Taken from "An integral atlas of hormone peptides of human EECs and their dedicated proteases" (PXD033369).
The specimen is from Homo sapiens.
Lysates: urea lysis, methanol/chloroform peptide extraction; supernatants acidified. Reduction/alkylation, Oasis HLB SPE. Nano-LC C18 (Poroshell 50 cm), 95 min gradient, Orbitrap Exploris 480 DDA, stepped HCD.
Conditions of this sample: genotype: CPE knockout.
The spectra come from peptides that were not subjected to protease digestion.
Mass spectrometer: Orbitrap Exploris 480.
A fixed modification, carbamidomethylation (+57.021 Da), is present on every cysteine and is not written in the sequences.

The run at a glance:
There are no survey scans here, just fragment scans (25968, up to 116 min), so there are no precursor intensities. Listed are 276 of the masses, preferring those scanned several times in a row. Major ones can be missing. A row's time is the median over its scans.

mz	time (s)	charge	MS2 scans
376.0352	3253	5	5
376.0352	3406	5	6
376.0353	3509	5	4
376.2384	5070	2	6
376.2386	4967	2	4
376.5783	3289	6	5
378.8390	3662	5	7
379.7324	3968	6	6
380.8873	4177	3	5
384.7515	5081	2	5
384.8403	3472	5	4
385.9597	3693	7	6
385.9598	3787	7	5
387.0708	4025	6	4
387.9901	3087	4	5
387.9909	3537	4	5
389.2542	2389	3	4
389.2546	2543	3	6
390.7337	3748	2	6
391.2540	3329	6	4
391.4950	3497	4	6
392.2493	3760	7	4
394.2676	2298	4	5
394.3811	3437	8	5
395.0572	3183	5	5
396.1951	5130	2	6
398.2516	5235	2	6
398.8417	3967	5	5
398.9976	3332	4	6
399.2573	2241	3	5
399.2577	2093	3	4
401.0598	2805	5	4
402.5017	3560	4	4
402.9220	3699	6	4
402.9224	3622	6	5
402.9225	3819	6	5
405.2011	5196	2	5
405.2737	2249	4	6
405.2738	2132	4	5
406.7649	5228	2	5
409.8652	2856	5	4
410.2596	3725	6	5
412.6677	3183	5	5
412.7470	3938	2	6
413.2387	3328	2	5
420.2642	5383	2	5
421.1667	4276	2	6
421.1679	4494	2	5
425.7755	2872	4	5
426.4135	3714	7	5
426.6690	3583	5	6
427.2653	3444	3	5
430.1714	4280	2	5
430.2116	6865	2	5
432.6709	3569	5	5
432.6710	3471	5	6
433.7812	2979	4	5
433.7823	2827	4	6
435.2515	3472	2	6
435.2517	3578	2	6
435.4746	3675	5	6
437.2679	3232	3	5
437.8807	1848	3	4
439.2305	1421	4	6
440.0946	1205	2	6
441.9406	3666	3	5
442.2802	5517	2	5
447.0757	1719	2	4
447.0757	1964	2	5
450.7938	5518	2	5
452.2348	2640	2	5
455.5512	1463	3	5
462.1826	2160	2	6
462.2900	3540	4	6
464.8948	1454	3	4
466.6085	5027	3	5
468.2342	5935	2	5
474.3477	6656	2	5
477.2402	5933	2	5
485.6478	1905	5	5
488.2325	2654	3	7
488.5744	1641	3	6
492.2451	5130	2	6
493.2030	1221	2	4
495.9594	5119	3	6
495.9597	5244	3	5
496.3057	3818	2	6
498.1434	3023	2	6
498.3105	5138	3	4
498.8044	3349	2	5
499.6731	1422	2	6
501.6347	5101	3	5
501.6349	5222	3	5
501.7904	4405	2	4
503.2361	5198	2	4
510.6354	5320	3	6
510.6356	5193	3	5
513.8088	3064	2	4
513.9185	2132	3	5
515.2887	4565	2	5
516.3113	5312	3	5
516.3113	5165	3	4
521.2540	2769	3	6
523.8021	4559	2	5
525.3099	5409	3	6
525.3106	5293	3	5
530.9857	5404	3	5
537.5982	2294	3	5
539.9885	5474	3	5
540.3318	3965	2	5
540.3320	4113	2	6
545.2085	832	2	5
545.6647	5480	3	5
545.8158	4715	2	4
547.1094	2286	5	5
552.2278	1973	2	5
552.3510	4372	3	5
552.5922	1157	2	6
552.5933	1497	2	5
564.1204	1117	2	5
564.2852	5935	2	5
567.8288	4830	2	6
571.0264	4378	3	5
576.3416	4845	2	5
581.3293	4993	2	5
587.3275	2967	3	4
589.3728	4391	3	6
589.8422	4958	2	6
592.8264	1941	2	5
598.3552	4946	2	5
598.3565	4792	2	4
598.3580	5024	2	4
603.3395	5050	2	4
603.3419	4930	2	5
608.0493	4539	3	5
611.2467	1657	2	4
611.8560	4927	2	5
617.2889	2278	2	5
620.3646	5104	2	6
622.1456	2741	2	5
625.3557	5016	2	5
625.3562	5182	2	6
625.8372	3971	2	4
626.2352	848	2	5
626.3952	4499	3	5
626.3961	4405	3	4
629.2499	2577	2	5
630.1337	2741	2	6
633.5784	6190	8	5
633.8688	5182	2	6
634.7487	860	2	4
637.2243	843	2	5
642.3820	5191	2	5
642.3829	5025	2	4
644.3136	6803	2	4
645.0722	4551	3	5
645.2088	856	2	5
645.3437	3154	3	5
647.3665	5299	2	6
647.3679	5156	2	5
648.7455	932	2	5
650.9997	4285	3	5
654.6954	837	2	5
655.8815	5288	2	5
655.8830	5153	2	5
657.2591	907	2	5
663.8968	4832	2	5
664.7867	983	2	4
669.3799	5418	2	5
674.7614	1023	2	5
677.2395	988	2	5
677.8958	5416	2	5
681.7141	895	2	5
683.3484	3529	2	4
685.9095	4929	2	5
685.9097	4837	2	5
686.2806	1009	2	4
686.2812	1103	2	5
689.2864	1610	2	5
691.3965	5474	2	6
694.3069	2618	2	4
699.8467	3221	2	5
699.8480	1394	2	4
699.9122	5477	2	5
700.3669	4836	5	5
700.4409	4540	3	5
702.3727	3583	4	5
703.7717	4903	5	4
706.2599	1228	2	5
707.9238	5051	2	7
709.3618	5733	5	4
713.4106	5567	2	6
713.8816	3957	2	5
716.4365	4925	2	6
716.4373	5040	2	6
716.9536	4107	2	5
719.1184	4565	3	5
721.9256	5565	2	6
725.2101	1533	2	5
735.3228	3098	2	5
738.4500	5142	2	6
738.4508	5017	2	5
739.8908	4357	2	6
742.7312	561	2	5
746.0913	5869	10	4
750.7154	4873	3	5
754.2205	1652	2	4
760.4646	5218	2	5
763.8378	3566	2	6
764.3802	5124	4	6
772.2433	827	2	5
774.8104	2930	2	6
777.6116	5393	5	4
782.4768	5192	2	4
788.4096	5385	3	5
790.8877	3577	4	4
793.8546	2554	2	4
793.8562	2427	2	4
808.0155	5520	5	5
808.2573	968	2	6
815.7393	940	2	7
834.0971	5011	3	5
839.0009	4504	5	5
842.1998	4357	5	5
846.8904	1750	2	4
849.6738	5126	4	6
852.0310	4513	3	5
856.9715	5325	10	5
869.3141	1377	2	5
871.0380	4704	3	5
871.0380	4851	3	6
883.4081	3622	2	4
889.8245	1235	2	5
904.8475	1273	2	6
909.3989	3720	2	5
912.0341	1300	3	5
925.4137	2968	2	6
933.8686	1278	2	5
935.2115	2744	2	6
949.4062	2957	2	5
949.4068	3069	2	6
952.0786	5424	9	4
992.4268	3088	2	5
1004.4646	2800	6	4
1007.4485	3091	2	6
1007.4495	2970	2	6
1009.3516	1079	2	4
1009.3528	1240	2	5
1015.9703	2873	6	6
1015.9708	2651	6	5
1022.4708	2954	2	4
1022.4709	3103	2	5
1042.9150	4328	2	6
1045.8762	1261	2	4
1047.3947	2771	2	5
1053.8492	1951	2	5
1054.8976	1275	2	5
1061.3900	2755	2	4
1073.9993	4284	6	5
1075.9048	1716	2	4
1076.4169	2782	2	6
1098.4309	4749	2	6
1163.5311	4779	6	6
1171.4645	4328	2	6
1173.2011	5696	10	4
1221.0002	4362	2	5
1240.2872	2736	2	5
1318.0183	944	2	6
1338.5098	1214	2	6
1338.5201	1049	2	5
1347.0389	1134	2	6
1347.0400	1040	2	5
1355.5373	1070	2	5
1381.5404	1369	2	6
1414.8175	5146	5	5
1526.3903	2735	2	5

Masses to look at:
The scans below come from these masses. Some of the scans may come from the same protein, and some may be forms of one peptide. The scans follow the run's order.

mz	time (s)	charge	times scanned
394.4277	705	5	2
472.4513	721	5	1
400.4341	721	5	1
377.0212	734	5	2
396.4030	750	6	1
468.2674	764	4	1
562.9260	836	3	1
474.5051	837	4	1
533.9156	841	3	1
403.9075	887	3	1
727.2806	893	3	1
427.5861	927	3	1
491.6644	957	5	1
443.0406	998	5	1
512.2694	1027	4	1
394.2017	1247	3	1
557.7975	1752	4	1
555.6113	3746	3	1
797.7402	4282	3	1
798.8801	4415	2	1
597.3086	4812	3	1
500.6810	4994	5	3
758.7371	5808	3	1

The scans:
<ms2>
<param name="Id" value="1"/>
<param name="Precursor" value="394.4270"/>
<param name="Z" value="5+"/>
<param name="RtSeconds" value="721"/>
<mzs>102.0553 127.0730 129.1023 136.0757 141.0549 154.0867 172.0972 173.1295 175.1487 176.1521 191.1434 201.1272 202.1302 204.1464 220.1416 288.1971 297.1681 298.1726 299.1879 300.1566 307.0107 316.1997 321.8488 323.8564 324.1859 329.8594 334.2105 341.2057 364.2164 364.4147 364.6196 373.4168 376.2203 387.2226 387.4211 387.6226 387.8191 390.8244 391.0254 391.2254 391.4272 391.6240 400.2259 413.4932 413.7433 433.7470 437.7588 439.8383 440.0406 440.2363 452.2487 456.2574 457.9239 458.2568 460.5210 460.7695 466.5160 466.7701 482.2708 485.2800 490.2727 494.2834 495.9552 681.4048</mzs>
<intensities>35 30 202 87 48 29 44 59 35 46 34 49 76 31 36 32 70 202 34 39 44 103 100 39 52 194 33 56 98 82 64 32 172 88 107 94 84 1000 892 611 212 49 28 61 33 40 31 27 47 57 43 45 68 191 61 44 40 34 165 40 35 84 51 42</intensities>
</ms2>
Leading candidate: ETKKKFKDPNAPKRPPS
Estimated probability: 90%
Protein: High mobility group protein B1 (HMGB1, P09429) (or a close relative)
Explained peaks:
ion	m/z
parent-H2O⁵⁺	390.8244
parent-NH3⁵⁺	391.0254
parent-NH3⁵⁺ M+1	391.2254
parent-NH3⁵⁺ M+2	391.4272
y9²⁺	482.2708
y9³⁺	321.8488
b8-H2O²⁺	494.2834
y6²⁺	341.2057
parent-NH3⁵⁺ M+3	391.6240
y4	456.2574
y6	681.4048
y8²⁺	433.7470
y3	300.1566
a1	102.0553
b5-H2O²⁺	299.1879

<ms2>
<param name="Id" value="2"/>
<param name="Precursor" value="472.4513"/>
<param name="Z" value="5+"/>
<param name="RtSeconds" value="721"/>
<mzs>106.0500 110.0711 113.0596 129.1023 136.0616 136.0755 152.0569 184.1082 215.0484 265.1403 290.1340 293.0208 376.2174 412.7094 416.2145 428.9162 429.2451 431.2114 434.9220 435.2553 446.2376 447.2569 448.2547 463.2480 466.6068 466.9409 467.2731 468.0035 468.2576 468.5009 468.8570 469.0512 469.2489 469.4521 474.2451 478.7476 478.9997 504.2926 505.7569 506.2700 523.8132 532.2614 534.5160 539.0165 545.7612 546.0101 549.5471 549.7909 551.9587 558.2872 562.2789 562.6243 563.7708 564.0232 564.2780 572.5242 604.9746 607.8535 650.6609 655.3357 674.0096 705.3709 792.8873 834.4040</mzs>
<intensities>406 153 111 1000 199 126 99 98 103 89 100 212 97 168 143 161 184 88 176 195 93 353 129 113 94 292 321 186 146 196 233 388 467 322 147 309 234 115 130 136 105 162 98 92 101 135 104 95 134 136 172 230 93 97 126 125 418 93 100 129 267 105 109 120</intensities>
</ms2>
Leading candidate: YQREKHNGGREEVTKVATQK
Estimated probability: 90%
Protein: Cryptic family protein 1B (CFC1B, P0CG36) (or a close relative)
Explained peaks:
ion	m/z
y1-H2O	129.1023
parent-NH3⁵⁺ M+1	469.2489
b15³⁺	604.9746
parent-NH3⁵⁺	469.0512
y4	447.2569
parent-NH3⁵⁺ M+2	469.4521
b7²⁺	478.7476
parent-H2O⁵⁺	468.8570
y4-H2O	429.2451
b14³⁺	562.2789
b6-H2O²⁺	412.7094
imm H	110.0711
y13³⁺	468.2576
y14³⁺	506.2700
y15³⁺	551.9587
imm Y	136.0755
b14-NH3²⁺	834.4040
b5	705.3709
y3	376.2174
b3-NH3	431.2114

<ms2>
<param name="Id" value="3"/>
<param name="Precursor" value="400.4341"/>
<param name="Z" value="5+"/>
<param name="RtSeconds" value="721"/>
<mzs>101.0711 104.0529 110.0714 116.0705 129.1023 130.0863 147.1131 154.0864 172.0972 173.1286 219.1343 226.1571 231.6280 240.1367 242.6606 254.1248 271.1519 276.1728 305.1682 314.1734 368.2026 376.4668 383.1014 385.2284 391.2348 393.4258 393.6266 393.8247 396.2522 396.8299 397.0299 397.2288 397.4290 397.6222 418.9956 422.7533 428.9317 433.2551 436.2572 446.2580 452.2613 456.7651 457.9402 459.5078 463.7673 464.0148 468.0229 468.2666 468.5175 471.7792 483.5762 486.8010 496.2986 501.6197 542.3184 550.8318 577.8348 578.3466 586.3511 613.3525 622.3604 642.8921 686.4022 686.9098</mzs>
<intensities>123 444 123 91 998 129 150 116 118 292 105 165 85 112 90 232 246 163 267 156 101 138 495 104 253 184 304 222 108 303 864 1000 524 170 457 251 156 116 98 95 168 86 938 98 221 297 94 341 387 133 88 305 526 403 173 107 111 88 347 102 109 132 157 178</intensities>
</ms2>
Leading candidate: NRPKMSLAQKKDRVAQK
Estimated probability: 99%
Protein: Large ribosomal subunit protein uL18 (RPL5, P46777)
Explained peaks:
ion	m/z
parent-NH3⁵⁺ M+1	397.2288
y1-H2O	129.1023
y12³⁺	457.9402
parent-NH3⁵⁺	397.0299
b4	496.2986
parent-NH3⁵⁺ M+2	397.4290
imm M	104.0529
y13³⁺	501.6197
y10²⁺	586.3511
y8²⁺	486.8010
parent-H2O⁵⁺	396.8299
b5-H2O²⁺	305.1682
y10³⁺	391.2348
y7²⁺	422.7533
b2	271.1519
b2-NH3	254.1248
y12²⁺ M+1	686.9098
y9-NH3²⁺	542.3184
int. PK	226.1571
y12²⁺	686.4022
y11³⁺	428.9317
b5²⁺	314.1734
y1	147.1131
y11²⁺	642.8921
y1-NH3	130.0863
imm Q	101.0711
b4-NH3²⁺	240.1367
b10²⁺	577.8348
y9²⁺	550.8318
b3	368.2026

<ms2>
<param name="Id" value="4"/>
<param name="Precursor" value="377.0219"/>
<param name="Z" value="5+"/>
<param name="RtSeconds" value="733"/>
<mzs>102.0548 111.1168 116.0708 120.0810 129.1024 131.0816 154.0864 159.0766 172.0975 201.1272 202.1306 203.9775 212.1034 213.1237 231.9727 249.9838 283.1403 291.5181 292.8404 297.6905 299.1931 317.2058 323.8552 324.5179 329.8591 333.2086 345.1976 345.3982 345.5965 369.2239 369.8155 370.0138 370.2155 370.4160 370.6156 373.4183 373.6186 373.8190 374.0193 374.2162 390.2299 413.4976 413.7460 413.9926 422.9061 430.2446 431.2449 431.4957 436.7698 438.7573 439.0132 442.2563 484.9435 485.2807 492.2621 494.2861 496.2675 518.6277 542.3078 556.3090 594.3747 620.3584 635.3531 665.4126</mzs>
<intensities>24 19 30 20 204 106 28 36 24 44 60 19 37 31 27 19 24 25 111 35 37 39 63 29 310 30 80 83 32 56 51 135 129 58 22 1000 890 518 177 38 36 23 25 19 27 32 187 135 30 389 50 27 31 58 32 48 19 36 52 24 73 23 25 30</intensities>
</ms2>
Against scan 1, the neutral mass is about 87.03 Da lighter. Moved by the same mass, divided by the ion's charge: that scan's y4 to 369.2239 (y3 here), y6 to 594.3747 (y5 here), y6²⁺ to 297.6905 (y5²⁺ here), y8²⁺ to 390.2299 (y7²⁺ here), y9²⁺ to 438.7573 (y8²⁺ here).
Leading candidate: ETKKKFKDPNAPKRPP
Estimated probability: 99%
Protein: High mobility group protein B1 (HMGB1, P09429) (or a close relative)
Explained peaks:
ion	m/z
parent-H2O⁵⁺	373.4183
parent-NH3⁵⁺	373.6186
parent-NH3⁵⁺ M+1	373.8190
y8²⁺	438.7573
parent-NH3⁵⁺ M+2	374.0193
y8³⁺	292.8404
y5	594.3747
y3	369.2239
b8-H2O²⁺	494.2861
parent-NH3⁵⁺ M+3	374.2162
b5-H2O²⁺	299.1931
int. PN	212.1034
y7²⁺	390.2299
y5²⁺	297.6905
y8-NH3²⁺	430.2446
y2	213.1237
y6	665.4126
b7-H2O²⁺	436.7698
y6²⁺	333.2086
y1	116.0708
y11³⁺	422.9061
b11-H2O²⁺	635.3531
int. PNA	283.1403
a1	102.0548
imm F	120.0810
y9²⁺	496.2675

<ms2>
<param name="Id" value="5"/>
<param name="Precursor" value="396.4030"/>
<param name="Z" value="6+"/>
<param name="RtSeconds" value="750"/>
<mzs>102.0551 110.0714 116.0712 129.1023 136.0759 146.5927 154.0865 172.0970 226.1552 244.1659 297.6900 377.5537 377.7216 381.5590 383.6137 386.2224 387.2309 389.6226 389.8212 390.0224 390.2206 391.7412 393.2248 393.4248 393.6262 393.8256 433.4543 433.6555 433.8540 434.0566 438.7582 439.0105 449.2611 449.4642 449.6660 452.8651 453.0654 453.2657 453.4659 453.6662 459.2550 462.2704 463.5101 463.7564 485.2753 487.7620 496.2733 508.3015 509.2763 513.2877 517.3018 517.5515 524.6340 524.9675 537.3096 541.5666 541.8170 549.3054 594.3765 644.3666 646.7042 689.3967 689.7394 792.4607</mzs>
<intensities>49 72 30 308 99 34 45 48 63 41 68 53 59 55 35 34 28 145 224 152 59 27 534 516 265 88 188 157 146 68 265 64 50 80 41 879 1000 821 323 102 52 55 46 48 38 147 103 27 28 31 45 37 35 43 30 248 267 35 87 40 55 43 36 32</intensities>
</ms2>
Against scan 4, this peptide measures about 492.30 Da heavier. Recurring here: that scan's y1, y5, y5²⁺, y8²⁺ and y9²⁺.
Leading candidate: IPPKGETKKKFKDPNAPKRPP
Estimated probability: 90%
Protein: High mobility group protein B1 (HMGB1, P09429) (or a close relative)
Explained peaks:
ion	m/z
y8²⁺	438.7582
y9-NH3²⁺	487.7620
y9²⁺	496.2733
y5	594.3765
y5²⁺	297.6900
y20⁶⁺ M+1	377.7216
y17³⁺	646.7042
y20⁶⁺	377.5537
imm E	102.0551
y18³⁺	689.3967
y1	116.0712
y13³⁺	508.3015

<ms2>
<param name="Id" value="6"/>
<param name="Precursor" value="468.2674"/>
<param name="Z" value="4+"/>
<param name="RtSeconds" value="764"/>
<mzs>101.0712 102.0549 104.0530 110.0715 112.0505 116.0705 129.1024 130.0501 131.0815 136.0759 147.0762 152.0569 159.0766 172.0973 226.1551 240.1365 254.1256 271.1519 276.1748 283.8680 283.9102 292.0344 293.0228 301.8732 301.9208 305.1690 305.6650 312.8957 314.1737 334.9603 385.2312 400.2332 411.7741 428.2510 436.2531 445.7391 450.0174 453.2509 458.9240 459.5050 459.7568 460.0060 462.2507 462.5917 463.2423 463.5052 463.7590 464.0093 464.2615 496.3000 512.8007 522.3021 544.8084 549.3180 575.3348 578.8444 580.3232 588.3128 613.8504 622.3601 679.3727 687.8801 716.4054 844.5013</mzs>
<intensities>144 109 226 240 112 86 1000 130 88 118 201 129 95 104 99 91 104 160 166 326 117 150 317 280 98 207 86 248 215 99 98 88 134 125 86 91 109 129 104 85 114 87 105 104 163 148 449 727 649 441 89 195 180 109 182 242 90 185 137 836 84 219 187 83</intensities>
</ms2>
Against scan 3, the neutral mass is about 128.09 Da lighter. Recurring here: scan 3's b2, b4 and b5²⁺. Shifted by that mass, divided by the ion's charge: that scan's y10²⁺ to 522.3021 (y9²⁺ here), y11²⁺ to 578.8444 (y10²⁺ here), y12²⁺ to 622.3601 (y11²⁺ here), y13³⁺ to 458.9240 (y12³⁺ here).
Leading candidate: NRPKMSLAQKKDRVAQ
Estimated probability: 99%
Protein: Large ribosomal subunit protein uL18 (RPL5, P46777)
Explained peaks:
ion	m/z
y11²⁺	622.3601
parent-NH3⁴⁺	464.0093
parent-NH3⁴⁺ M+1	464.2615
b4	496.3000
y10²⁺	578.8444
imm M	104.0530
y12²⁺	687.8801
b5²⁺	314.1737
b5-H2O²⁺	305.1690
y1	147.0762
y9²⁺	522.3021
y6	716.4054
y5	588.3128
b15³⁺	575.3348
b2	271.1519
imm Q	101.0712
y11-NH3²⁺	613.8504
y1-NH3	130.0501
b11³⁺	428.2510
b2-NH3	254.1256
y12³⁺	458.9240
int. PK	226.1551
int. KDR	400.2332
y12-NH3²⁺	679.3727
y7	844.5013

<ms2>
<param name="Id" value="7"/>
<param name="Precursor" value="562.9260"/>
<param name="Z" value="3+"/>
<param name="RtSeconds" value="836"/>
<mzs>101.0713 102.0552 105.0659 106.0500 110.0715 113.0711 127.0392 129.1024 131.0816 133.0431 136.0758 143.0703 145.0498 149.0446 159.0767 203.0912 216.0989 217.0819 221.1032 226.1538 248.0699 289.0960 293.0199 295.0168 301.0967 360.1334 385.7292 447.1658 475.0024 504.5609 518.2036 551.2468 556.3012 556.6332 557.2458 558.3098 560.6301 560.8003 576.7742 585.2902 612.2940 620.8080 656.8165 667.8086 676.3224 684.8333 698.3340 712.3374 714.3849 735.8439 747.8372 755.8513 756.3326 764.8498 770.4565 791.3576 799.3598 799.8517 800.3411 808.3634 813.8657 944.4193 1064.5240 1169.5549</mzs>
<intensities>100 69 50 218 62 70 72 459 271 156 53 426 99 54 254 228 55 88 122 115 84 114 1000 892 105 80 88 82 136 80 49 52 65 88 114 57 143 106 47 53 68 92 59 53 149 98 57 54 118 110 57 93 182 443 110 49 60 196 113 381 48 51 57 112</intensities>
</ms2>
Leading candidate: ASCQAPKTFKSCSQS
Estimated probability: 99%
Protein: Mucin-6 (MUC6, Q6W4X9)
Explained peaks:
ion	m/z
y13²⁺	764.8498
y14²⁺	808.3634
a2	131.0816
b2	159.0767
y1	106.0500
y14-NH3²⁺	799.8517
y13-NH3²⁺	756.3326
imm C(cam)	133.0431
y12-NH3²⁺	676.3224
parent-NH3³⁺	557.2458
y10	1169.5549
b3-H2O	301.0967
imm Q	101.0713
y12²⁺	684.8333
y13-H2O²⁺	755.8513
y11²⁺	620.8080
y2-NH3	217.0819
b4	447.1658
int. CQA	360.1334
y11-NH3²⁺	612.2940
y14-H2O²⁺	799.3598
y2-H2O	216.0989
y10²⁺	585.2902
y8	944.4193
b5	518.2036
b14²⁺	791.3576
y10-NH3²⁺	576.7742

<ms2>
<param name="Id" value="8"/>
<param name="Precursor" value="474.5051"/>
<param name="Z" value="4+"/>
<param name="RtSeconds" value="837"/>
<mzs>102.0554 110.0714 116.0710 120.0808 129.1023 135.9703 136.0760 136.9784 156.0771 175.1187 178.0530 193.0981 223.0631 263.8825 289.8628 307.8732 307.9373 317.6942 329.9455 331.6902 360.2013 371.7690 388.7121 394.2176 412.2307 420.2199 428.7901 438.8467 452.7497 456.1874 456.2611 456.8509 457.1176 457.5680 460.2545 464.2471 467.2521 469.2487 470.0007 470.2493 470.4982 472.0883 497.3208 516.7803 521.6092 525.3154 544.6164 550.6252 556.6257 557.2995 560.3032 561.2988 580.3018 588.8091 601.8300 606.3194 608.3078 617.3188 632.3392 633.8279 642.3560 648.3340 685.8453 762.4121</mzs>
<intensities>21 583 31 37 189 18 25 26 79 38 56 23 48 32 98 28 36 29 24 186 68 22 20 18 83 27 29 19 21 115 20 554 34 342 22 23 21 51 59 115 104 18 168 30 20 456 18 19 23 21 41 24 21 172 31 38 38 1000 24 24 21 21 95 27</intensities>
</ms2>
Leading candidate: RAPSIHGGSGGRGVSVSSAR
Estimated probability: 99%
Protein: Keratin, type I cytoskeletal 19 (KRT19, P08727) (or a close relative)
Explained peaks:
ion	m/z
y14²⁺	617.3188
imm H	110.0714
b5	525.3154
y15³⁺	457.5680
b6²⁺	331.6902
y13²⁺	588.8091
a5	497.3208
parent-NH3⁴⁺	470.2493
parent-NH3⁴⁺ M+1	470.4982
y15²⁺	685.8453
b4	412.2307
b7²⁺	360.2013
parent-H2O⁴⁺	470.0007
y12²⁺	560.3032
y1	175.1187
y14-H2O²⁺	608.3078
y6	606.3194
y11²⁺	516.7803
y4	420.2199
y8	762.4121
parent³⁺	632.3392
y18³⁺	556.6257
y19³⁺	580.3018
b8²⁺	388.7121
b17³⁺	521.6092
b18³⁺	550.6252
b4-H2O	394.2176

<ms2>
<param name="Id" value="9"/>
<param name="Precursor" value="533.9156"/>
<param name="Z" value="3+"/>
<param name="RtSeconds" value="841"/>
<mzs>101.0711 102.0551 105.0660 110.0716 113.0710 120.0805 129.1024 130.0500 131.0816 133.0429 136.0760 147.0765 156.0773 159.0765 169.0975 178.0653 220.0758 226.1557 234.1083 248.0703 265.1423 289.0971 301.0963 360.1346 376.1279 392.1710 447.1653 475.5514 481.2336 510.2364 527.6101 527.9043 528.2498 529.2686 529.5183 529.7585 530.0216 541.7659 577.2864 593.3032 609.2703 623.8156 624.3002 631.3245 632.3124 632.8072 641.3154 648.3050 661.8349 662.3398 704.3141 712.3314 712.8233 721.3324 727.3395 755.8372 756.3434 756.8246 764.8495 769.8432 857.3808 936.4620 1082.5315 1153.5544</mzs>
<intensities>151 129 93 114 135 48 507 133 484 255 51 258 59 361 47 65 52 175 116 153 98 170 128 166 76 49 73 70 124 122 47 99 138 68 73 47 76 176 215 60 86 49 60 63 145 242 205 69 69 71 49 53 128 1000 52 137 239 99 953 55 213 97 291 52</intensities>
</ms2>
Compared with scan 7, this peptide measures about 87.03 Da lighter. Recurring here: that scan's b2 and b4. Moved by the same mass, divided by the ion's charge: that scan's y8 to 857.3808 (y7 here), y10 to 1082.5315 (y9 here), y10²⁺ to 541.7659 (y9²⁺ here), y11²⁺ to 577.2864 (y10²⁺ here), y12²⁺ to 641.3154 (y11²⁺ here).
Leading candidate: ASCQAPKTFKSCSQ
Estimated probability: 99%
Protein: Mucin-6 (MUC6, Q6W4X9)
Explained peaks:
ion	m/z
y12²⁺	721.3324
y13²⁺	764.8495
a2	131.0816
b2	159.0765
y9	1082.5315
y1	147.0765
imm C(cam)	133.0429
y11-NH3²⁺	632.8072
y6	756.3434
y10²⁺	577.2864
y7	857.3808
y11²⁺	641.3154
y9²⁺	541.7659
int. PK	226.1557
int. CQ	289.0971
int. CQA	360.1346
int. SC	248.0703
imm Q	101.0711
y11-H2O²⁺	632.3124
y13-H2O²⁺	755.8372
y1-NH3	130.0500
b3-H2O	301.0963
y12-NH3²⁺	712.8233
y13³⁺	510.2364
y2	234.1083
parent-H2O³⁺	527.9043
y5	609.2703
y3-H2O	376.1279
b4	447.1653
y12-H2O²⁺	712.3314
b13²⁺	727.3395
y10	1153.5544
int. SC-CO	220.0758
imm F	120.0805
int. AP	169.0975

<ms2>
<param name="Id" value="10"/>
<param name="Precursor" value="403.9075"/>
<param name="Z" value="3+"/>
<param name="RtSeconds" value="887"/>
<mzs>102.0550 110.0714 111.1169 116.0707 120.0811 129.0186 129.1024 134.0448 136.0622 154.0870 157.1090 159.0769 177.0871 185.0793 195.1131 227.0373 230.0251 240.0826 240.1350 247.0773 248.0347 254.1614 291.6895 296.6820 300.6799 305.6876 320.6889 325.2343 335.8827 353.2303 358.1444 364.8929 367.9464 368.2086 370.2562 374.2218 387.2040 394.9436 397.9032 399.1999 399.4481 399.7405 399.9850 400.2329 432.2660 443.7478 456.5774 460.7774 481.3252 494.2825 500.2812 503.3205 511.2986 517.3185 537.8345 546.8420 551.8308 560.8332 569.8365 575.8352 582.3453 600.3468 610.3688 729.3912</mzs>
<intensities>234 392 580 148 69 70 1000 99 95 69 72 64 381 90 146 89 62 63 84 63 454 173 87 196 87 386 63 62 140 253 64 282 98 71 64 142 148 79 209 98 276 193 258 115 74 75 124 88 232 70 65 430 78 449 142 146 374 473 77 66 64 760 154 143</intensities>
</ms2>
Leading candidate: RPVKEPRGLSA
Estimated probability: 99%
Protein: ProSAAS (PCSK1N, Q9UHG2)
Explained peaks:
ion	m/z
y6	600.3468
b10²⁺	560.8332
b9²⁺	517.3185
b5²⁺	305.6876
y2	177.0871
b10-H2O²⁺	551.8308
b3	353.2303
imm E	102.0550
b4	481.3252
parent-H2O³⁺	397.9032
b5-H2O²⁺	296.6820
b2	254.1614
b5	610.3688
y7	729.3912
b8²⁺	460.7774
y6²⁺	300.6799
int. KEPR	511.2986
b7²⁺	432.2660
y2-H2O	159.0769
a3	325.2343

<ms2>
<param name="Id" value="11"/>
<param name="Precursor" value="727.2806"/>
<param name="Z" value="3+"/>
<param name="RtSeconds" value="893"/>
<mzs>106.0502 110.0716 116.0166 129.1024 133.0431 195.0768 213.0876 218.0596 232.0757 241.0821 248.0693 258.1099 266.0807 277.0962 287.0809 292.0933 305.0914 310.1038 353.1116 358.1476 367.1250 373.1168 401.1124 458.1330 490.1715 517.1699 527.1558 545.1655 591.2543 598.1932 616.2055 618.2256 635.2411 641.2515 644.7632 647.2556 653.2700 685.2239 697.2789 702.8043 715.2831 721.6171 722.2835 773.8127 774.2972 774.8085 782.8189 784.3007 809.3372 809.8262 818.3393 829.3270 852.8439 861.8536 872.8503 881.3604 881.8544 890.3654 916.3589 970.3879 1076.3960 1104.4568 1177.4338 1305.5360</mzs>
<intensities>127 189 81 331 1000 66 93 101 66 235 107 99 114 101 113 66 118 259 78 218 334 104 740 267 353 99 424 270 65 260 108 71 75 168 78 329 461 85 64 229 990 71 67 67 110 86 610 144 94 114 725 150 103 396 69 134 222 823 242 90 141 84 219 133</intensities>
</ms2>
Leading candidate: (-17.03)-QECGSACVKTCSNPQHSCS
Estimated probability: 99%
Protein: Mucin-6 (MUC6, Q6W4X9)
Explained peaks:
ion	m/z
imm C(cam)	133.0431
y6	715.2831
y16²⁺	890.3654
b3	401.1124
y14²⁺	818.3393
y13²⁺	782.8189
y11²⁺	653.2700
b5-H2O	527.1558
y15²⁺	861.8536
y4	490.1715
y17³⁺	647.2556
b5	545.1655
b4	458.1330
b6-H2O	598.1932
y8	916.3589
b2	241.0821
y12²⁺	702.8043
y16-NH3²⁺	881.8544
y10	1177.4338
y6²⁺	358.1476
imm H	110.0716
y7	829.3270
y9	1076.3960
y16-H2O²⁺	881.3604
y11	1305.5360
y1	106.0502
int. CGS	305.0914
y2	266.0807
y14-NH3²⁺	809.8262
int. CGS-H2O	287.0809
b6	616.2055
y2-H2O	248.0693
a3	373.1168
y15-H2O²⁺	852.8439
int. CG	218.0596
a5	517.1699
y14-H2O²⁺	809.3372
a2	213.0876
y17²⁺	970.3879
b10	1104.4568
y11-NH3²⁺	644.7632
y3	353.1116
y5	618.2256
y13-H2O²⁺	773.8127
int. AC	232.0757
y6-H2O	697.2789

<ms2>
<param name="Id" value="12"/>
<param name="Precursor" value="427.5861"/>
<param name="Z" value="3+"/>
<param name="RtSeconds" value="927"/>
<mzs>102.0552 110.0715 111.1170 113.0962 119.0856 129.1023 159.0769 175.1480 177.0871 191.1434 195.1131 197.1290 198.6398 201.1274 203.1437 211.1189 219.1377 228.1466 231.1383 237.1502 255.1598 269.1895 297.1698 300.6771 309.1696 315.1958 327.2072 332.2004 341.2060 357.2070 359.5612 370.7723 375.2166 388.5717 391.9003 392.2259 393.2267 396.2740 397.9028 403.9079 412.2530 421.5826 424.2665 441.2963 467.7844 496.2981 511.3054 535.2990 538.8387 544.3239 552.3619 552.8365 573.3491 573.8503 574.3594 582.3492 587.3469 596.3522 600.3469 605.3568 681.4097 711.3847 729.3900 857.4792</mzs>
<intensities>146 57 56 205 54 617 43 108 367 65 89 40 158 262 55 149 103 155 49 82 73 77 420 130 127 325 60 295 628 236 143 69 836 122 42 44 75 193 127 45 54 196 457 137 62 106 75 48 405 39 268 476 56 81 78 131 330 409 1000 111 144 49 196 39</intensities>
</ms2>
Relative to scan 10, the neutral mass is about 71.04 Da heavier. The peaks in common include that scan's y2, y6, y6²⁺ and y7. Moved by the same mass, divided by the ion's charge: scan 10's b3 to 424.2665 (b4 here), b4 to 552.3619 (b5 here), b5 to 681.4097 (b6 here), b5²⁺ to 341.2060 (b6²⁺ here), b7²⁺ to 467.7844 (b8²⁺ here).
Leading candidate: ARPVKEPRGLSA
Estimated probability: 99%
Protein: ProSAAS (PCSK1N, Q9UHG2)
Explained peaks:
ion	m/z
y6	600.3469
b6²⁺	341.2060
b10²⁺	552.8365
b4	424.2665
b11²⁺	596.3522
y2	177.0871
b11-H2O²⁺	587.3469
b6-H2O²⁺	332.2004
b5	552.3619
parent-H2O³⁺	421.5826
y7	729.3900
a4	396.2740
b2	228.1466
b2-NH3	211.1189
imm E	102.0552
b6	681.4097
y6²⁺	300.6771
y11²⁺	605.3568
b9²⁺	496.2981
b8²⁺	467.7844
y7-H2O	711.3847
y11³⁺	403.9079
y2-H2O	159.0769
int. PV	197.1290
b10-NH3²⁺	544.3239
y8	857.4792

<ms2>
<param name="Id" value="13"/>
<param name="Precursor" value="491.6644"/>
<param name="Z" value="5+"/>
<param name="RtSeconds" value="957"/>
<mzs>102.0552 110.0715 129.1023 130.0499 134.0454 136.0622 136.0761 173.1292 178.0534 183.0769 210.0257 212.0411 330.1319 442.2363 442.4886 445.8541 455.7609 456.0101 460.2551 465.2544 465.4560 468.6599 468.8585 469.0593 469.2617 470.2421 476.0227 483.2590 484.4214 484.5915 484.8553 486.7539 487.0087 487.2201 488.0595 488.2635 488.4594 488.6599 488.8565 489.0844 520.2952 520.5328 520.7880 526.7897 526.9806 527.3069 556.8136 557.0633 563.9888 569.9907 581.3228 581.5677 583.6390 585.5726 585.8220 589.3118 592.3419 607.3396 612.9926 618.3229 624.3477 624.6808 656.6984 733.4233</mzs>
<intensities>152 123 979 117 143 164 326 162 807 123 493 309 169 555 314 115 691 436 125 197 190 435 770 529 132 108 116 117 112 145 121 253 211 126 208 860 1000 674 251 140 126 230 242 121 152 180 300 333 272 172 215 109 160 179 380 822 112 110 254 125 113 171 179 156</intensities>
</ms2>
Leading candidate: DDKQPYEKKAAKLKEKYEKD
Estimated probability: 90%
Protein: High mobility group protein B1 (HMGB1, P09429)
Explained peaks:
ion	m/z
parent-NH3⁵⁺ M+1	488.4594
parent-NH3⁵⁺	488.2635
y19⁵⁺ M+1	468.8585
parent-NH3⁵⁺ M+2	488.6599
y19⁵⁺ M+2	469.0593
y19⁵⁺	468.6599
imm Y	136.0761
parent-NH3⁵⁺ M+3	488.8565
parent-H2O⁵⁺	488.0595
y16³⁺	656.6984
y14³⁺	569.9907
y15³⁺ M+1	624.6808
y13³⁺	526.9806
imm E	102.0552
y1	134.0454
y19⁵⁺ M+3	469.2617
b4	487.2201
y8²⁺	526.7897
y15³⁺	624.3477
y7²⁺	470.2421

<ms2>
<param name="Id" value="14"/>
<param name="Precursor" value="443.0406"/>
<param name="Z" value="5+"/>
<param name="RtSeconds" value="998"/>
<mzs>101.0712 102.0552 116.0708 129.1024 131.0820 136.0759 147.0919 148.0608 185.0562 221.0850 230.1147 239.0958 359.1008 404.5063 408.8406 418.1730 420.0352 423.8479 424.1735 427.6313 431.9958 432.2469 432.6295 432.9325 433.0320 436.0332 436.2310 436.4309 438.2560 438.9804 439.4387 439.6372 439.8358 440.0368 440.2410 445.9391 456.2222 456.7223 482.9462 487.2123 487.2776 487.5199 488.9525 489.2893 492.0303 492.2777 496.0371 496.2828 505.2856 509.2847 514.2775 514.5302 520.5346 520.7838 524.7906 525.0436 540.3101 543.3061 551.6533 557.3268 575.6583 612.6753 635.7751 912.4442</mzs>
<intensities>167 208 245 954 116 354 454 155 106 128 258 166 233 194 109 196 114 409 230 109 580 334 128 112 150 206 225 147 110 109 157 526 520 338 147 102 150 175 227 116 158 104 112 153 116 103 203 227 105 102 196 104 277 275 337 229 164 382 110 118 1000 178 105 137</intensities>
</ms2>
Compared with scan 13, the neutral mass is about 243.12 Da lighter. The peaks in common include that scan's b4. Shifted by that mass, divided by the ion's charge: scan 13's y13³⁺ to 445.9391 (y11³⁺ here), y14³⁺ to 488.9525 (y12³⁺ here), y15³⁺ to 543.3061 (y13³⁺ here), y16³⁺ to 575.6583 (y14³⁺ here), y19⁵⁺ to 420.0352 (y17⁵⁺ here).
Leading candidate: DDKQPYEKKAAKLKEKYE
Estimated probability: 90%
Protein: High mobility group protein B1 (HMGB1, P09429)
Explained peaks:
ion	m/z
y14³⁺	575.6583
parent-NH3⁵⁺	439.6372
parent-NH3⁵⁺ M+1	439.8358
y13³⁺	543.3061
imm Y	136.0759
parent-NH3⁵⁺ M+2	440.0368
imm E	102.0552
imm Q	101.0712
y9²⁺	540.3101
parent-H2O⁵⁺	439.4387
y1	148.0608
y12³⁺ M+1	489.2893
parent-NH3⁵⁺ M+3	440.2410
b4	487.2123
y17⁵⁺	420.0352
y12³⁺	488.9525
y11³⁺	445.9391

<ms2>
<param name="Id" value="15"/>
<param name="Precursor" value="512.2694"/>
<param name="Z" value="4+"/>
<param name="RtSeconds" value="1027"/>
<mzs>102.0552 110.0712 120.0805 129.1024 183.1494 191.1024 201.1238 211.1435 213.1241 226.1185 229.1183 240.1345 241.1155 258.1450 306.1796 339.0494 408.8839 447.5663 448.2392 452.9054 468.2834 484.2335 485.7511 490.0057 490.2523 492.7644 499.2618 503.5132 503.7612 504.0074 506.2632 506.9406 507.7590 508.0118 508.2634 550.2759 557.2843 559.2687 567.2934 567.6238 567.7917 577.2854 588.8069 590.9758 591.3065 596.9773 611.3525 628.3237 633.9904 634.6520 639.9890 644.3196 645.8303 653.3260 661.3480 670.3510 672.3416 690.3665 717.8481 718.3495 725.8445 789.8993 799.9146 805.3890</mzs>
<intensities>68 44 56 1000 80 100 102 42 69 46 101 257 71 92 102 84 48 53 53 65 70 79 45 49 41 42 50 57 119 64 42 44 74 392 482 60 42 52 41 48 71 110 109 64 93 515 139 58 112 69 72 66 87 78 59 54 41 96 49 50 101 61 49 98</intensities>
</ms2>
Leading candidate: KEPLKCGVSNKDIEKETA
Estimated probability: 99%
Protein: Disintegrin and metalloproteinase domain-containing protein 9 (ADAM9, Q13443)
Explained peaks:
ion	m/z
y16³⁺	596.9773
parent-NH3⁴⁺ M+1	508.2634
parent-NH3⁴⁺	508.0118
b2-H2O	240.1345
y5	577.2854
y13²⁺	725.8445
y2	191.1024
y7	805.3890
y6	690.3665
b2	258.1450
y12²⁺	645.8303
y13³⁺	484.2335
parent-H2O⁴⁺	507.7590
y17³⁺	639.9890
b2-NH3	241.1155
y10²⁺	567.7917
b4	468.2834
imm E	102.0552
b12³⁺	452.9054
y14²⁺	789.8993
y4	448.2392
y5-H2O	559.2687
b14²⁺	799.9146
b10²⁺	557.2843

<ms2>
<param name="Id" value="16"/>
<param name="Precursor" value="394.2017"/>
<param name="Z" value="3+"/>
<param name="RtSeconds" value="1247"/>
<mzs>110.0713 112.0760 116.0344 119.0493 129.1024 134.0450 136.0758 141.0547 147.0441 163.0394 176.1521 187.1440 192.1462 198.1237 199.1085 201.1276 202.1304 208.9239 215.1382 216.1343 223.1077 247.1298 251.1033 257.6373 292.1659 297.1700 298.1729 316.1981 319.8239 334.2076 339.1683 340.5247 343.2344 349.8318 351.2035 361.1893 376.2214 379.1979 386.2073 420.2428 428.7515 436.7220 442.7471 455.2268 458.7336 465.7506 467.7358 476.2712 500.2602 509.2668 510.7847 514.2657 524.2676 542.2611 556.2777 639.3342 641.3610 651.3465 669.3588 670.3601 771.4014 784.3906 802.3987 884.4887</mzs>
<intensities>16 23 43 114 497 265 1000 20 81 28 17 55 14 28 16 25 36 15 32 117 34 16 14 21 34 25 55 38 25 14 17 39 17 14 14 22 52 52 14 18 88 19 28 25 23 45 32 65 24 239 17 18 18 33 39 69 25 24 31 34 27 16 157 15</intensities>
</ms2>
Leading candidate: YSKYYKTID
Estimated probability: 99%
Protein: Keratin, type I cytoskeletal 10 (KRT10, P13645) (or a close relative), a common contaminant
Explained peaks:
ion	m/z
imm Y	136.0758
y1	134.0450
y8²⁺	509.2668
y6	802.3987
int. SK	216.1343
y5	639.3342
y4	476.2712
int. TI-CO	187.1440
b3	379.1979
y7²⁺	465.7506
y1-H2O	116.0344
int. YYKT	556.2777
int. KY	292.1659
a2	223.1077
b4	542.2611
int. TI	215.1382
b7²⁺	467.7358
int. SK-H2O	198.1237
int. KYY	455.2268
y8-H2O²⁺	500.2602
b7-H2O²⁺	458.7336
b3-H2O	361.1893
a4	514.2657
int. KTI	343.2344
y6-H2O	784.3906
y2	247.1298
a3	351.2035
b2	251.1033

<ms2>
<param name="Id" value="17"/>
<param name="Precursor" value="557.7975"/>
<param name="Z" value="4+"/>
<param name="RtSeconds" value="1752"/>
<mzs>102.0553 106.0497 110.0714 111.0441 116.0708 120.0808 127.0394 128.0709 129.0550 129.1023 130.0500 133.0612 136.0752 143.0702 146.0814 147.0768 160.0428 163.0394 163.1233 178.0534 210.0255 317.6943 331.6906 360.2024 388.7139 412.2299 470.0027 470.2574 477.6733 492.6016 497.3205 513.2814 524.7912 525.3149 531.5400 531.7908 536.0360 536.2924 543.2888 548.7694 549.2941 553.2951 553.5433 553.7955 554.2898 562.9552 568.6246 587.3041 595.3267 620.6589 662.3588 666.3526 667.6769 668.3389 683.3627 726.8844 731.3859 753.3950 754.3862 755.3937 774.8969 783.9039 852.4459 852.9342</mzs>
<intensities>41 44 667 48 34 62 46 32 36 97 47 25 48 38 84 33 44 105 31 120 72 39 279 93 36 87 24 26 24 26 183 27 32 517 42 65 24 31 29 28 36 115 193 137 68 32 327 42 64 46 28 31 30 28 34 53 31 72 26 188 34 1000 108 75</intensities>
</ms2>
Relative to scan 8, this peptide measures about 333.17 Da heavier. Recurring here: that scan's b4, b5, b6²⁺, b7²⁺ and b8²⁺. Shifted by that mass, divided by the ion's charge: scan 8's y4 to 753.3950 (y7 here), y11²⁺ to 683.3627 (y14²⁺ here), y12²⁺ to 726.8844 (y15²⁺ here), y13²⁺ to 755.3937 (y16²⁺ here), y14²⁺ to 783.9039 (y17²⁺ here).
Leading candidate: RAPSIHGGSGGRGVSVSSARFVS
Estimated probability: 99%
Protein: Keratin, type I cytoskeletal 19 (KRT19, P08727) (or a close relative)
Explained peaks:
ion	m/z
y17²⁺	783.9039
imm H	110.0714
b5	525.3149
y18³⁺	568.6246
b6²⁺	331.6906
parent-NH3⁴⁺	553.5433
y16²⁺	755.3937
a5	497.3205
parent-NH3⁴⁺ M+1	553.7955
parent-H2O⁴⁺	553.2951
y8	852.4459
b7²⁺	360.2024
b4	412.2299
y7	753.3950
imm F	120.0808
y15²⁺	726.8844
y1	106.0497
b13-NH3²⁺	587.3041
b8²⁺	388.7139
y17-H2O²⁺	774.8969
y14²⁺	683.3627
y6	666.3526
y21³⁺	667.6769
y9²⁺	470.2574
b16³⁺	492.6016

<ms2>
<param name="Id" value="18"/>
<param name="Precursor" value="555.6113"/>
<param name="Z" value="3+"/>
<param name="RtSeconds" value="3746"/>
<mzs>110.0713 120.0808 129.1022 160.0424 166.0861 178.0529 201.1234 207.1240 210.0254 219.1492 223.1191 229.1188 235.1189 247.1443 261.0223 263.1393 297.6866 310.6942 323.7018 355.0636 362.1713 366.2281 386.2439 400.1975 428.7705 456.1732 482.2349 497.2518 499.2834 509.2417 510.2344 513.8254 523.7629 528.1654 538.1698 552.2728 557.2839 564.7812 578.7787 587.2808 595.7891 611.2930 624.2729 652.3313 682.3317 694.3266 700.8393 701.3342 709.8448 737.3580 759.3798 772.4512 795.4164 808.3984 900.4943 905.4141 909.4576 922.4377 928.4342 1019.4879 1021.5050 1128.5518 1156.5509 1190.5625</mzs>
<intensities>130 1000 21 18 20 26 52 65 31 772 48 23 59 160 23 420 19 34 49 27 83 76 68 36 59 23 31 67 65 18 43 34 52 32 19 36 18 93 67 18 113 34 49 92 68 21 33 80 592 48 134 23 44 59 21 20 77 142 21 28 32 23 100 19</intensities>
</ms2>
Leading candidate: FVDLSGHNLANPHPF
Estimated probability: 99%
Protein: Calsyntenin-1 (CLSTN1, O94985)
Explained peaks:
ion	m/z
imm F	120.0808
a2	219.1492
y13²⁺	709.8448
y2	263.1393
b2	247.1443
y14²⁺	759.3798
imm H	110.0713
y11²⁺	595.7891
y12²⁺	652.3313
b3	362.1713
y13-NH3²⁺	701.3342
y8	909.4576
y6	682.3317
y4	497.2518
int. PH-CO	207.1240
int. PH	235.1189
y9²⁺	523.7629
int. LS	201.1234
y7	795.4164
y10²⁺	552.2728
y3	400.1975
y5	611.2930
y13-H2O²⁺	700.8393
int. DL	229.1188
y1	166.0861
y11	1190.5625
y11-NH3²⁺	587.2808

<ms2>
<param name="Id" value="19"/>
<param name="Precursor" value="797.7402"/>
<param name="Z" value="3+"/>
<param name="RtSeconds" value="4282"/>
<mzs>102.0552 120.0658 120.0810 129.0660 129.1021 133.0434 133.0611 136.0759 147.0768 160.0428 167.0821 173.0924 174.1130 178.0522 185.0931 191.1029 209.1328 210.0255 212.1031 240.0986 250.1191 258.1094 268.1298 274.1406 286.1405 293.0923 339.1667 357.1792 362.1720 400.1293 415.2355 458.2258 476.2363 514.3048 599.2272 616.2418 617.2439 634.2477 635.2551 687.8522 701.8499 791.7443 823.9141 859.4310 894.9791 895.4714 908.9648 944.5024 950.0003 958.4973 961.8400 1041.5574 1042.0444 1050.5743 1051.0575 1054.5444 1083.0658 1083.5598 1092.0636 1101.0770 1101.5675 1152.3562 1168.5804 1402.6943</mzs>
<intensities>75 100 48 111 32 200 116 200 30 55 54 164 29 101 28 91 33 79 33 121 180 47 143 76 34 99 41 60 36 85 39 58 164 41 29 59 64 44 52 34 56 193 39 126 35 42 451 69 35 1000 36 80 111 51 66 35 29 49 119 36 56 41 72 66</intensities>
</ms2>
Leading candidate: FVDLSGHNLANPHPFAVVPSTAT
Estimated probability: 90%
Protein: Calsyntenin-1 (CLSTN1, O94985)
Explained peaks:
ion	m/z
b18²⁺	958.4973
b17²⁺	908.9648
parent-H2O³⁺	791.7443
y2-H2O	173.0924
y5	476.2363
int. PST-H2O	268.1298
b16²⁺	859.4310
b21-H2O²⁺	1092.0636
b20-NH3²⁺	1042.0444
y1	120.0658
y2	191.1029
y3-H2O	274.1406
y1-H2O	102.0552
b11	1168.5804
b13	1402.6943
int. PSTA	357.1792
y5-H2O	458.2258
b13²⁺	701.8499
int. PS-H2O	167.0821
imm F	120.0810
int. PFAVV	514.3048
int. PFAV	415.2355
b15²⁺	823.9141
b21²⁺	1101.0770
b3	362.1720
b10	1054.5444
b18-NH3²⁺	950.0003
int. PST	286.1405
int. NP	212.1031
int. PS	185.0931

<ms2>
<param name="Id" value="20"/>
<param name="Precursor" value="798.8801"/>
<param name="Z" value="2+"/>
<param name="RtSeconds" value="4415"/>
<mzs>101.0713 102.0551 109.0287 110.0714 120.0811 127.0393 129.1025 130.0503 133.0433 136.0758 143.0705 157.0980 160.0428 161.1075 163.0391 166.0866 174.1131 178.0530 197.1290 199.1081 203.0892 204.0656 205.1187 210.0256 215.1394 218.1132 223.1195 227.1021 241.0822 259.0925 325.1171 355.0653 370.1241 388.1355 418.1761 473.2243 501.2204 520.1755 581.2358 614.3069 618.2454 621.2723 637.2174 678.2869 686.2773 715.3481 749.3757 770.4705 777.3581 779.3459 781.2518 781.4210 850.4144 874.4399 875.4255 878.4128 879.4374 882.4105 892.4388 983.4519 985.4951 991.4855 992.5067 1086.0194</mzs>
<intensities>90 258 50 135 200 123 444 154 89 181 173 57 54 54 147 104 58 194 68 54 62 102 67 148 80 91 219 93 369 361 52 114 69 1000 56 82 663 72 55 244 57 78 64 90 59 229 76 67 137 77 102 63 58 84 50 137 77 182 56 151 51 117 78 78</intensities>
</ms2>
Leading candidate: (+42.01)-SEEIITPVYCTGVS
Estimated probability: 99%
Protein: Calpain-1 catalytic subunit (CAPN1, P07384)
Explained peaks:
ion	m/z
b3	388.1355
b4	501.2204
int. GV-CO	129.1025
b2-H2O	241.0822
b2	259.0925
a1	102.0551
b5	614.3069
b6	715.3481
y8	882.4105
imm Y	136.0758
b1	130.0503
y9	983.4519
imm C(cam)	133.0433
a4	473.2243
int. IT	215.1394
int. PVYCT	621.2723
b3-H2O	370.1241
int. PV	197.1290
y2	205.1187
y6	686.2773
int. GV	157.0980
int. CTGV	418.1761
int. TP	199.1081

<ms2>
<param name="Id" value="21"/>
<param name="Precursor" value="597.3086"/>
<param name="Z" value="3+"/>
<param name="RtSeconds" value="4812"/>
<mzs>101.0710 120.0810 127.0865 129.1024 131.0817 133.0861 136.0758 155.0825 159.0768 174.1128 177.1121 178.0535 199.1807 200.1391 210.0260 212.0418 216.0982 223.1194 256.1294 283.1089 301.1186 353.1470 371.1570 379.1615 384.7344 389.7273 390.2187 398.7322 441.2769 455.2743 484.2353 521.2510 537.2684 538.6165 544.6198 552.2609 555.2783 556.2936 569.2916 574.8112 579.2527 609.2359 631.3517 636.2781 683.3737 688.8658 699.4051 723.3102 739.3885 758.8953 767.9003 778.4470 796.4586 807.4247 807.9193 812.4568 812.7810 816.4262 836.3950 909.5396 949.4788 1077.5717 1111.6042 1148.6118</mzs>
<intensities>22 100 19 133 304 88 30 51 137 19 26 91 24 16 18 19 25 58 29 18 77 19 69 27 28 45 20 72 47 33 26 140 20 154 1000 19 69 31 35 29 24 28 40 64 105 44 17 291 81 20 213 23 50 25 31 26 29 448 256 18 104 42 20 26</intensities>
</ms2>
Leading candidate: SAPGTDLAKILSDMRSQ
Estimated probability: 99%
Protein: Keratin, type I cytoskeletal 19 (KRT19, P08727) (or a close relative)
Explained peaks:
ion	m/z
y15³⁺	544.6198
y15²⁺	816.4262
a2	131.0817
y6	723.3102
y7	836.3950
y14²⁺	767.9003
y4	521.2510
b2	159.0768
y8	949.4788
y13²⁺	739.3885
int. PGTDLA	555.2783
int. PGTD	371.1570
y5	636.2781
int. PG	155.0825
y12²⁺	688.8658
y9	1077.5717
y11²⁺	631.3517
y15-NH3²⁺	807.9193
b3	256.1294
y10²⁺	574.8112
y10	1148.6118
y2-H2O	216.0982
y15-H2O²⁺	807.4247
imm Q	101.0710
y14-H2O²⁺	758.8953
int. PG-CO	127.0865
int. AK	200.1391

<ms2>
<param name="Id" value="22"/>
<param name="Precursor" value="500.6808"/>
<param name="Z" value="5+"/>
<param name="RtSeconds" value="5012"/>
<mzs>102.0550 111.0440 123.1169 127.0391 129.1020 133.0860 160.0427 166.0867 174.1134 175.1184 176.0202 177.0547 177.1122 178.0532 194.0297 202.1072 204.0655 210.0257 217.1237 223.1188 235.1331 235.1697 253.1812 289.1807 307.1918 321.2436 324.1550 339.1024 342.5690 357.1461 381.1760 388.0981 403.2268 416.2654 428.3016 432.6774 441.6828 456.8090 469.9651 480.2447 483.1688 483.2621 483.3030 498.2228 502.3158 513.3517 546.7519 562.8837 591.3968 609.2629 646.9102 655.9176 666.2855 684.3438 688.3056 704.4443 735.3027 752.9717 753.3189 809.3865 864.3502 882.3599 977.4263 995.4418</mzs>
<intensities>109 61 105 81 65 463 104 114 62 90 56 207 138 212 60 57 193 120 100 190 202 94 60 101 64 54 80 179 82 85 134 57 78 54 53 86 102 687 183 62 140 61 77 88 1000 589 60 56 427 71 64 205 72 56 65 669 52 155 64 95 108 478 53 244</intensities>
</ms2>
Leading candidate: AADHDVGSELPPEGVLGALLRVKR
Estimated probability: 99%
Protein: ProSAAS (PCSK1N, Q9UHG2)
Explained peaks:
ion	m/z
y14³⁺	502.3158
y8²⁺	456.8090
y13²⁺	704.4443
y9²⁺	513.3517
b9	882.3599
y11²⁺	591.3968
b10	995.4418
y12²⁺	655.9176
y13³⁺	469.9651
y14²⁺	752.9717
int. PPEG	381.1760
imm E	102.0550
b9-H2O	864.3502
b9²⁺	441.6828
y1	175.1184
b10²⁺	498.2228
b9-H2O²⁺	432.6774
y9³⁺	342.5690
int. PPE	324.1550
b7	666.2855
b6	609.2629
b14²⁺	688.3056
y12-H2O²⁺	646.9102
b8	753.3189
int. PPEGV	480.2447
b11²⁺	546.7519
y10²⁺	562.8837
y7²⁺	428.3016
b10-H2O	977.4263
b8-H2O	735.3027

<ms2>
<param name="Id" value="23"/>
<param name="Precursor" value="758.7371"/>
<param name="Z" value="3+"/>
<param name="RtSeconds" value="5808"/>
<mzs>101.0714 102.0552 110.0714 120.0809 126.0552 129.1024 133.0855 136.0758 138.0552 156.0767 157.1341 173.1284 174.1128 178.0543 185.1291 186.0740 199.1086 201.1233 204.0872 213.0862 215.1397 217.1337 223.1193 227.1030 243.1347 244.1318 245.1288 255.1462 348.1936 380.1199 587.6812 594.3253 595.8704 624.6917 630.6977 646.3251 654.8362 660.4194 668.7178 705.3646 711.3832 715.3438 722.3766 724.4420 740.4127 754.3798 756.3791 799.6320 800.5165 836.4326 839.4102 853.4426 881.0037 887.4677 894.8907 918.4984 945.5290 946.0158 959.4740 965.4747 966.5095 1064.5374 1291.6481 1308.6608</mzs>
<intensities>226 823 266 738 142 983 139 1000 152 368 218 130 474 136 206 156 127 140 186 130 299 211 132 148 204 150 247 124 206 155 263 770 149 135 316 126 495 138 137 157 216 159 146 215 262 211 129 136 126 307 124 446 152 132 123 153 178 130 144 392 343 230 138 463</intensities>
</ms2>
Leading candidate: IAYYVSGVLPFVENQPELVH
Estimated probability: 99%
Protein: Ankyrin repeat domain-containing protein 46 (ANKRD46, Q86W74)
Explained peaks:
ion	m/z
imm Y	136.0758
imm E	102.0552
y5	594.3253
imm F	120.0809
y11²⁺	654.8362
y11	1308.6608
b8	853.4426
y8	965.4747
y1	156.0767
y7	836.4326
int. EL-CO	215.1397
imm H	110.0714
int. PF	245.1288
y9	1064.5374
imm Q	101.0714
a2	157.1341
y12²⁺	711.3832
int. PF-CO	217.1337
b7	754.3798
b2	185.1291
b3	348.1936
int. EL	243.1347
int. PFVENQ	715.3438
y6-NH3	705.3646
int. VSG	244.1318
int. PE	227.1030
y6	722.3766
y11-NH3	1291.6481
int. PE-CO	199.1086
y11-NH3²⁺	646.3251
y2	255.1462

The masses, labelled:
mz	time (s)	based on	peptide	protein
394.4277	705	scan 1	ETKKKFKDPNAPKRPPS	HMGB1 (or a close relative)
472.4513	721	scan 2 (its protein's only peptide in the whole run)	YQREKHNGGREEVTKVATQK	CFC1B (or a close relative) (rests on one peptide)
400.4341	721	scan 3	NRPKMSLAQKKDRVAQK	RPL5
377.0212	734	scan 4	ETKKKFKDPNAPKRPP	HMGB1 (or a close relative)
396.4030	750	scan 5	IPPKGETKKKFKDPNAPKRPP	HMGB1 (or a close relative)
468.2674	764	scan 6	NRPKMSLAQKKDRVAQ	RPL5
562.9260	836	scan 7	ASCQAPKTFKSCSQS	MUC6
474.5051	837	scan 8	RAPSIHGGSGGRGVSVSSAR	KRT19 (or a close relative)
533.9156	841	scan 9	ASCQAPKTFKSCSQ	MUC6
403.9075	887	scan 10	RPVKEPRGLSA	PCSK1N
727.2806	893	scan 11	(-17.03)-QECGSACVKTCSNPQHSCS	MUC6
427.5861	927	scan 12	ARPVKEPRGLSA	PCSK1N
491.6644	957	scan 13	DDKQPYEKKAAKLKEKYEKD	HMGB1
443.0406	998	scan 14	DDKQPYEKKAAKLKEKYE	HMGB1
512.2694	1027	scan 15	KEPLKCGVSNKDIEKETA	ADAM9
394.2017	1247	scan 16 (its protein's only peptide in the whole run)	YSKYYKTID	KRT10 (or a close relative), a contaminant (rests on one peptide)
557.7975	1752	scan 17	RAPSIHGGSGGRGVSVSSARFVS	KRT19 (or a close relative)
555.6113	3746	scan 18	FVDLSGHNLANPHPF	CLSTN1
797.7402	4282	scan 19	FVDLSGHNLANPHPFAVVPSTAT	CLSTN1
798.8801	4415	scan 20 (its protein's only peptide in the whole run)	(+42.01)-SEEIITPVYCTGVS	CAPN1 (rests on one peptide)
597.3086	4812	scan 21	SAPGTDLAKILSDMRSQ	KRT19 (or a close relative)
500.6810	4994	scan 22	AADHDVGSELPPEGVLGALLRVKR	PCSK1N
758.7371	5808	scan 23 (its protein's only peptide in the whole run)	IAYYVSGVLPFVENQPELVH	ANKRD46 (rests on one peptide)

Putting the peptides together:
- Scans 1, 4, 5, 13 and 14: 5 peptides of High mobility group protein B1 (HMGB1, P09429). These scans cover residues 79-100 and 139-158 of its 215 residues. 3 of the peptides could also come from a close relative.
- Scans 3 and 6: 2 peptides of Large ribosomal subunit protein uL18 (RPL5, P46777). These scans cover residues 267-283 of its 297 residues.
- Scans 7, 9 and 11: 3 peptides of Mucin-6 (MUC6, Q6W4X9). These scans cover residues 309-327 and 762-776 of its 2439 residues.
- Scans 8, 17 and 21: 3 peptides of Keratin, type I cytoskeletal 19 (KRT19, P08727). These scans cover residues 32-54 and 239-255 of its 400 residues.
- Scans 10, 12 and 22: 3 peptides of ProSAAS (PCSK1N, Q9UHG2). These scans cover residues 34-45 and 221-244 of its 260 residues.
- Scans 18 and 19: 2 peptides of Calsyntenin-1 (CLSTN1, O94985). These scans cover residues 839-861 of its 981 residues.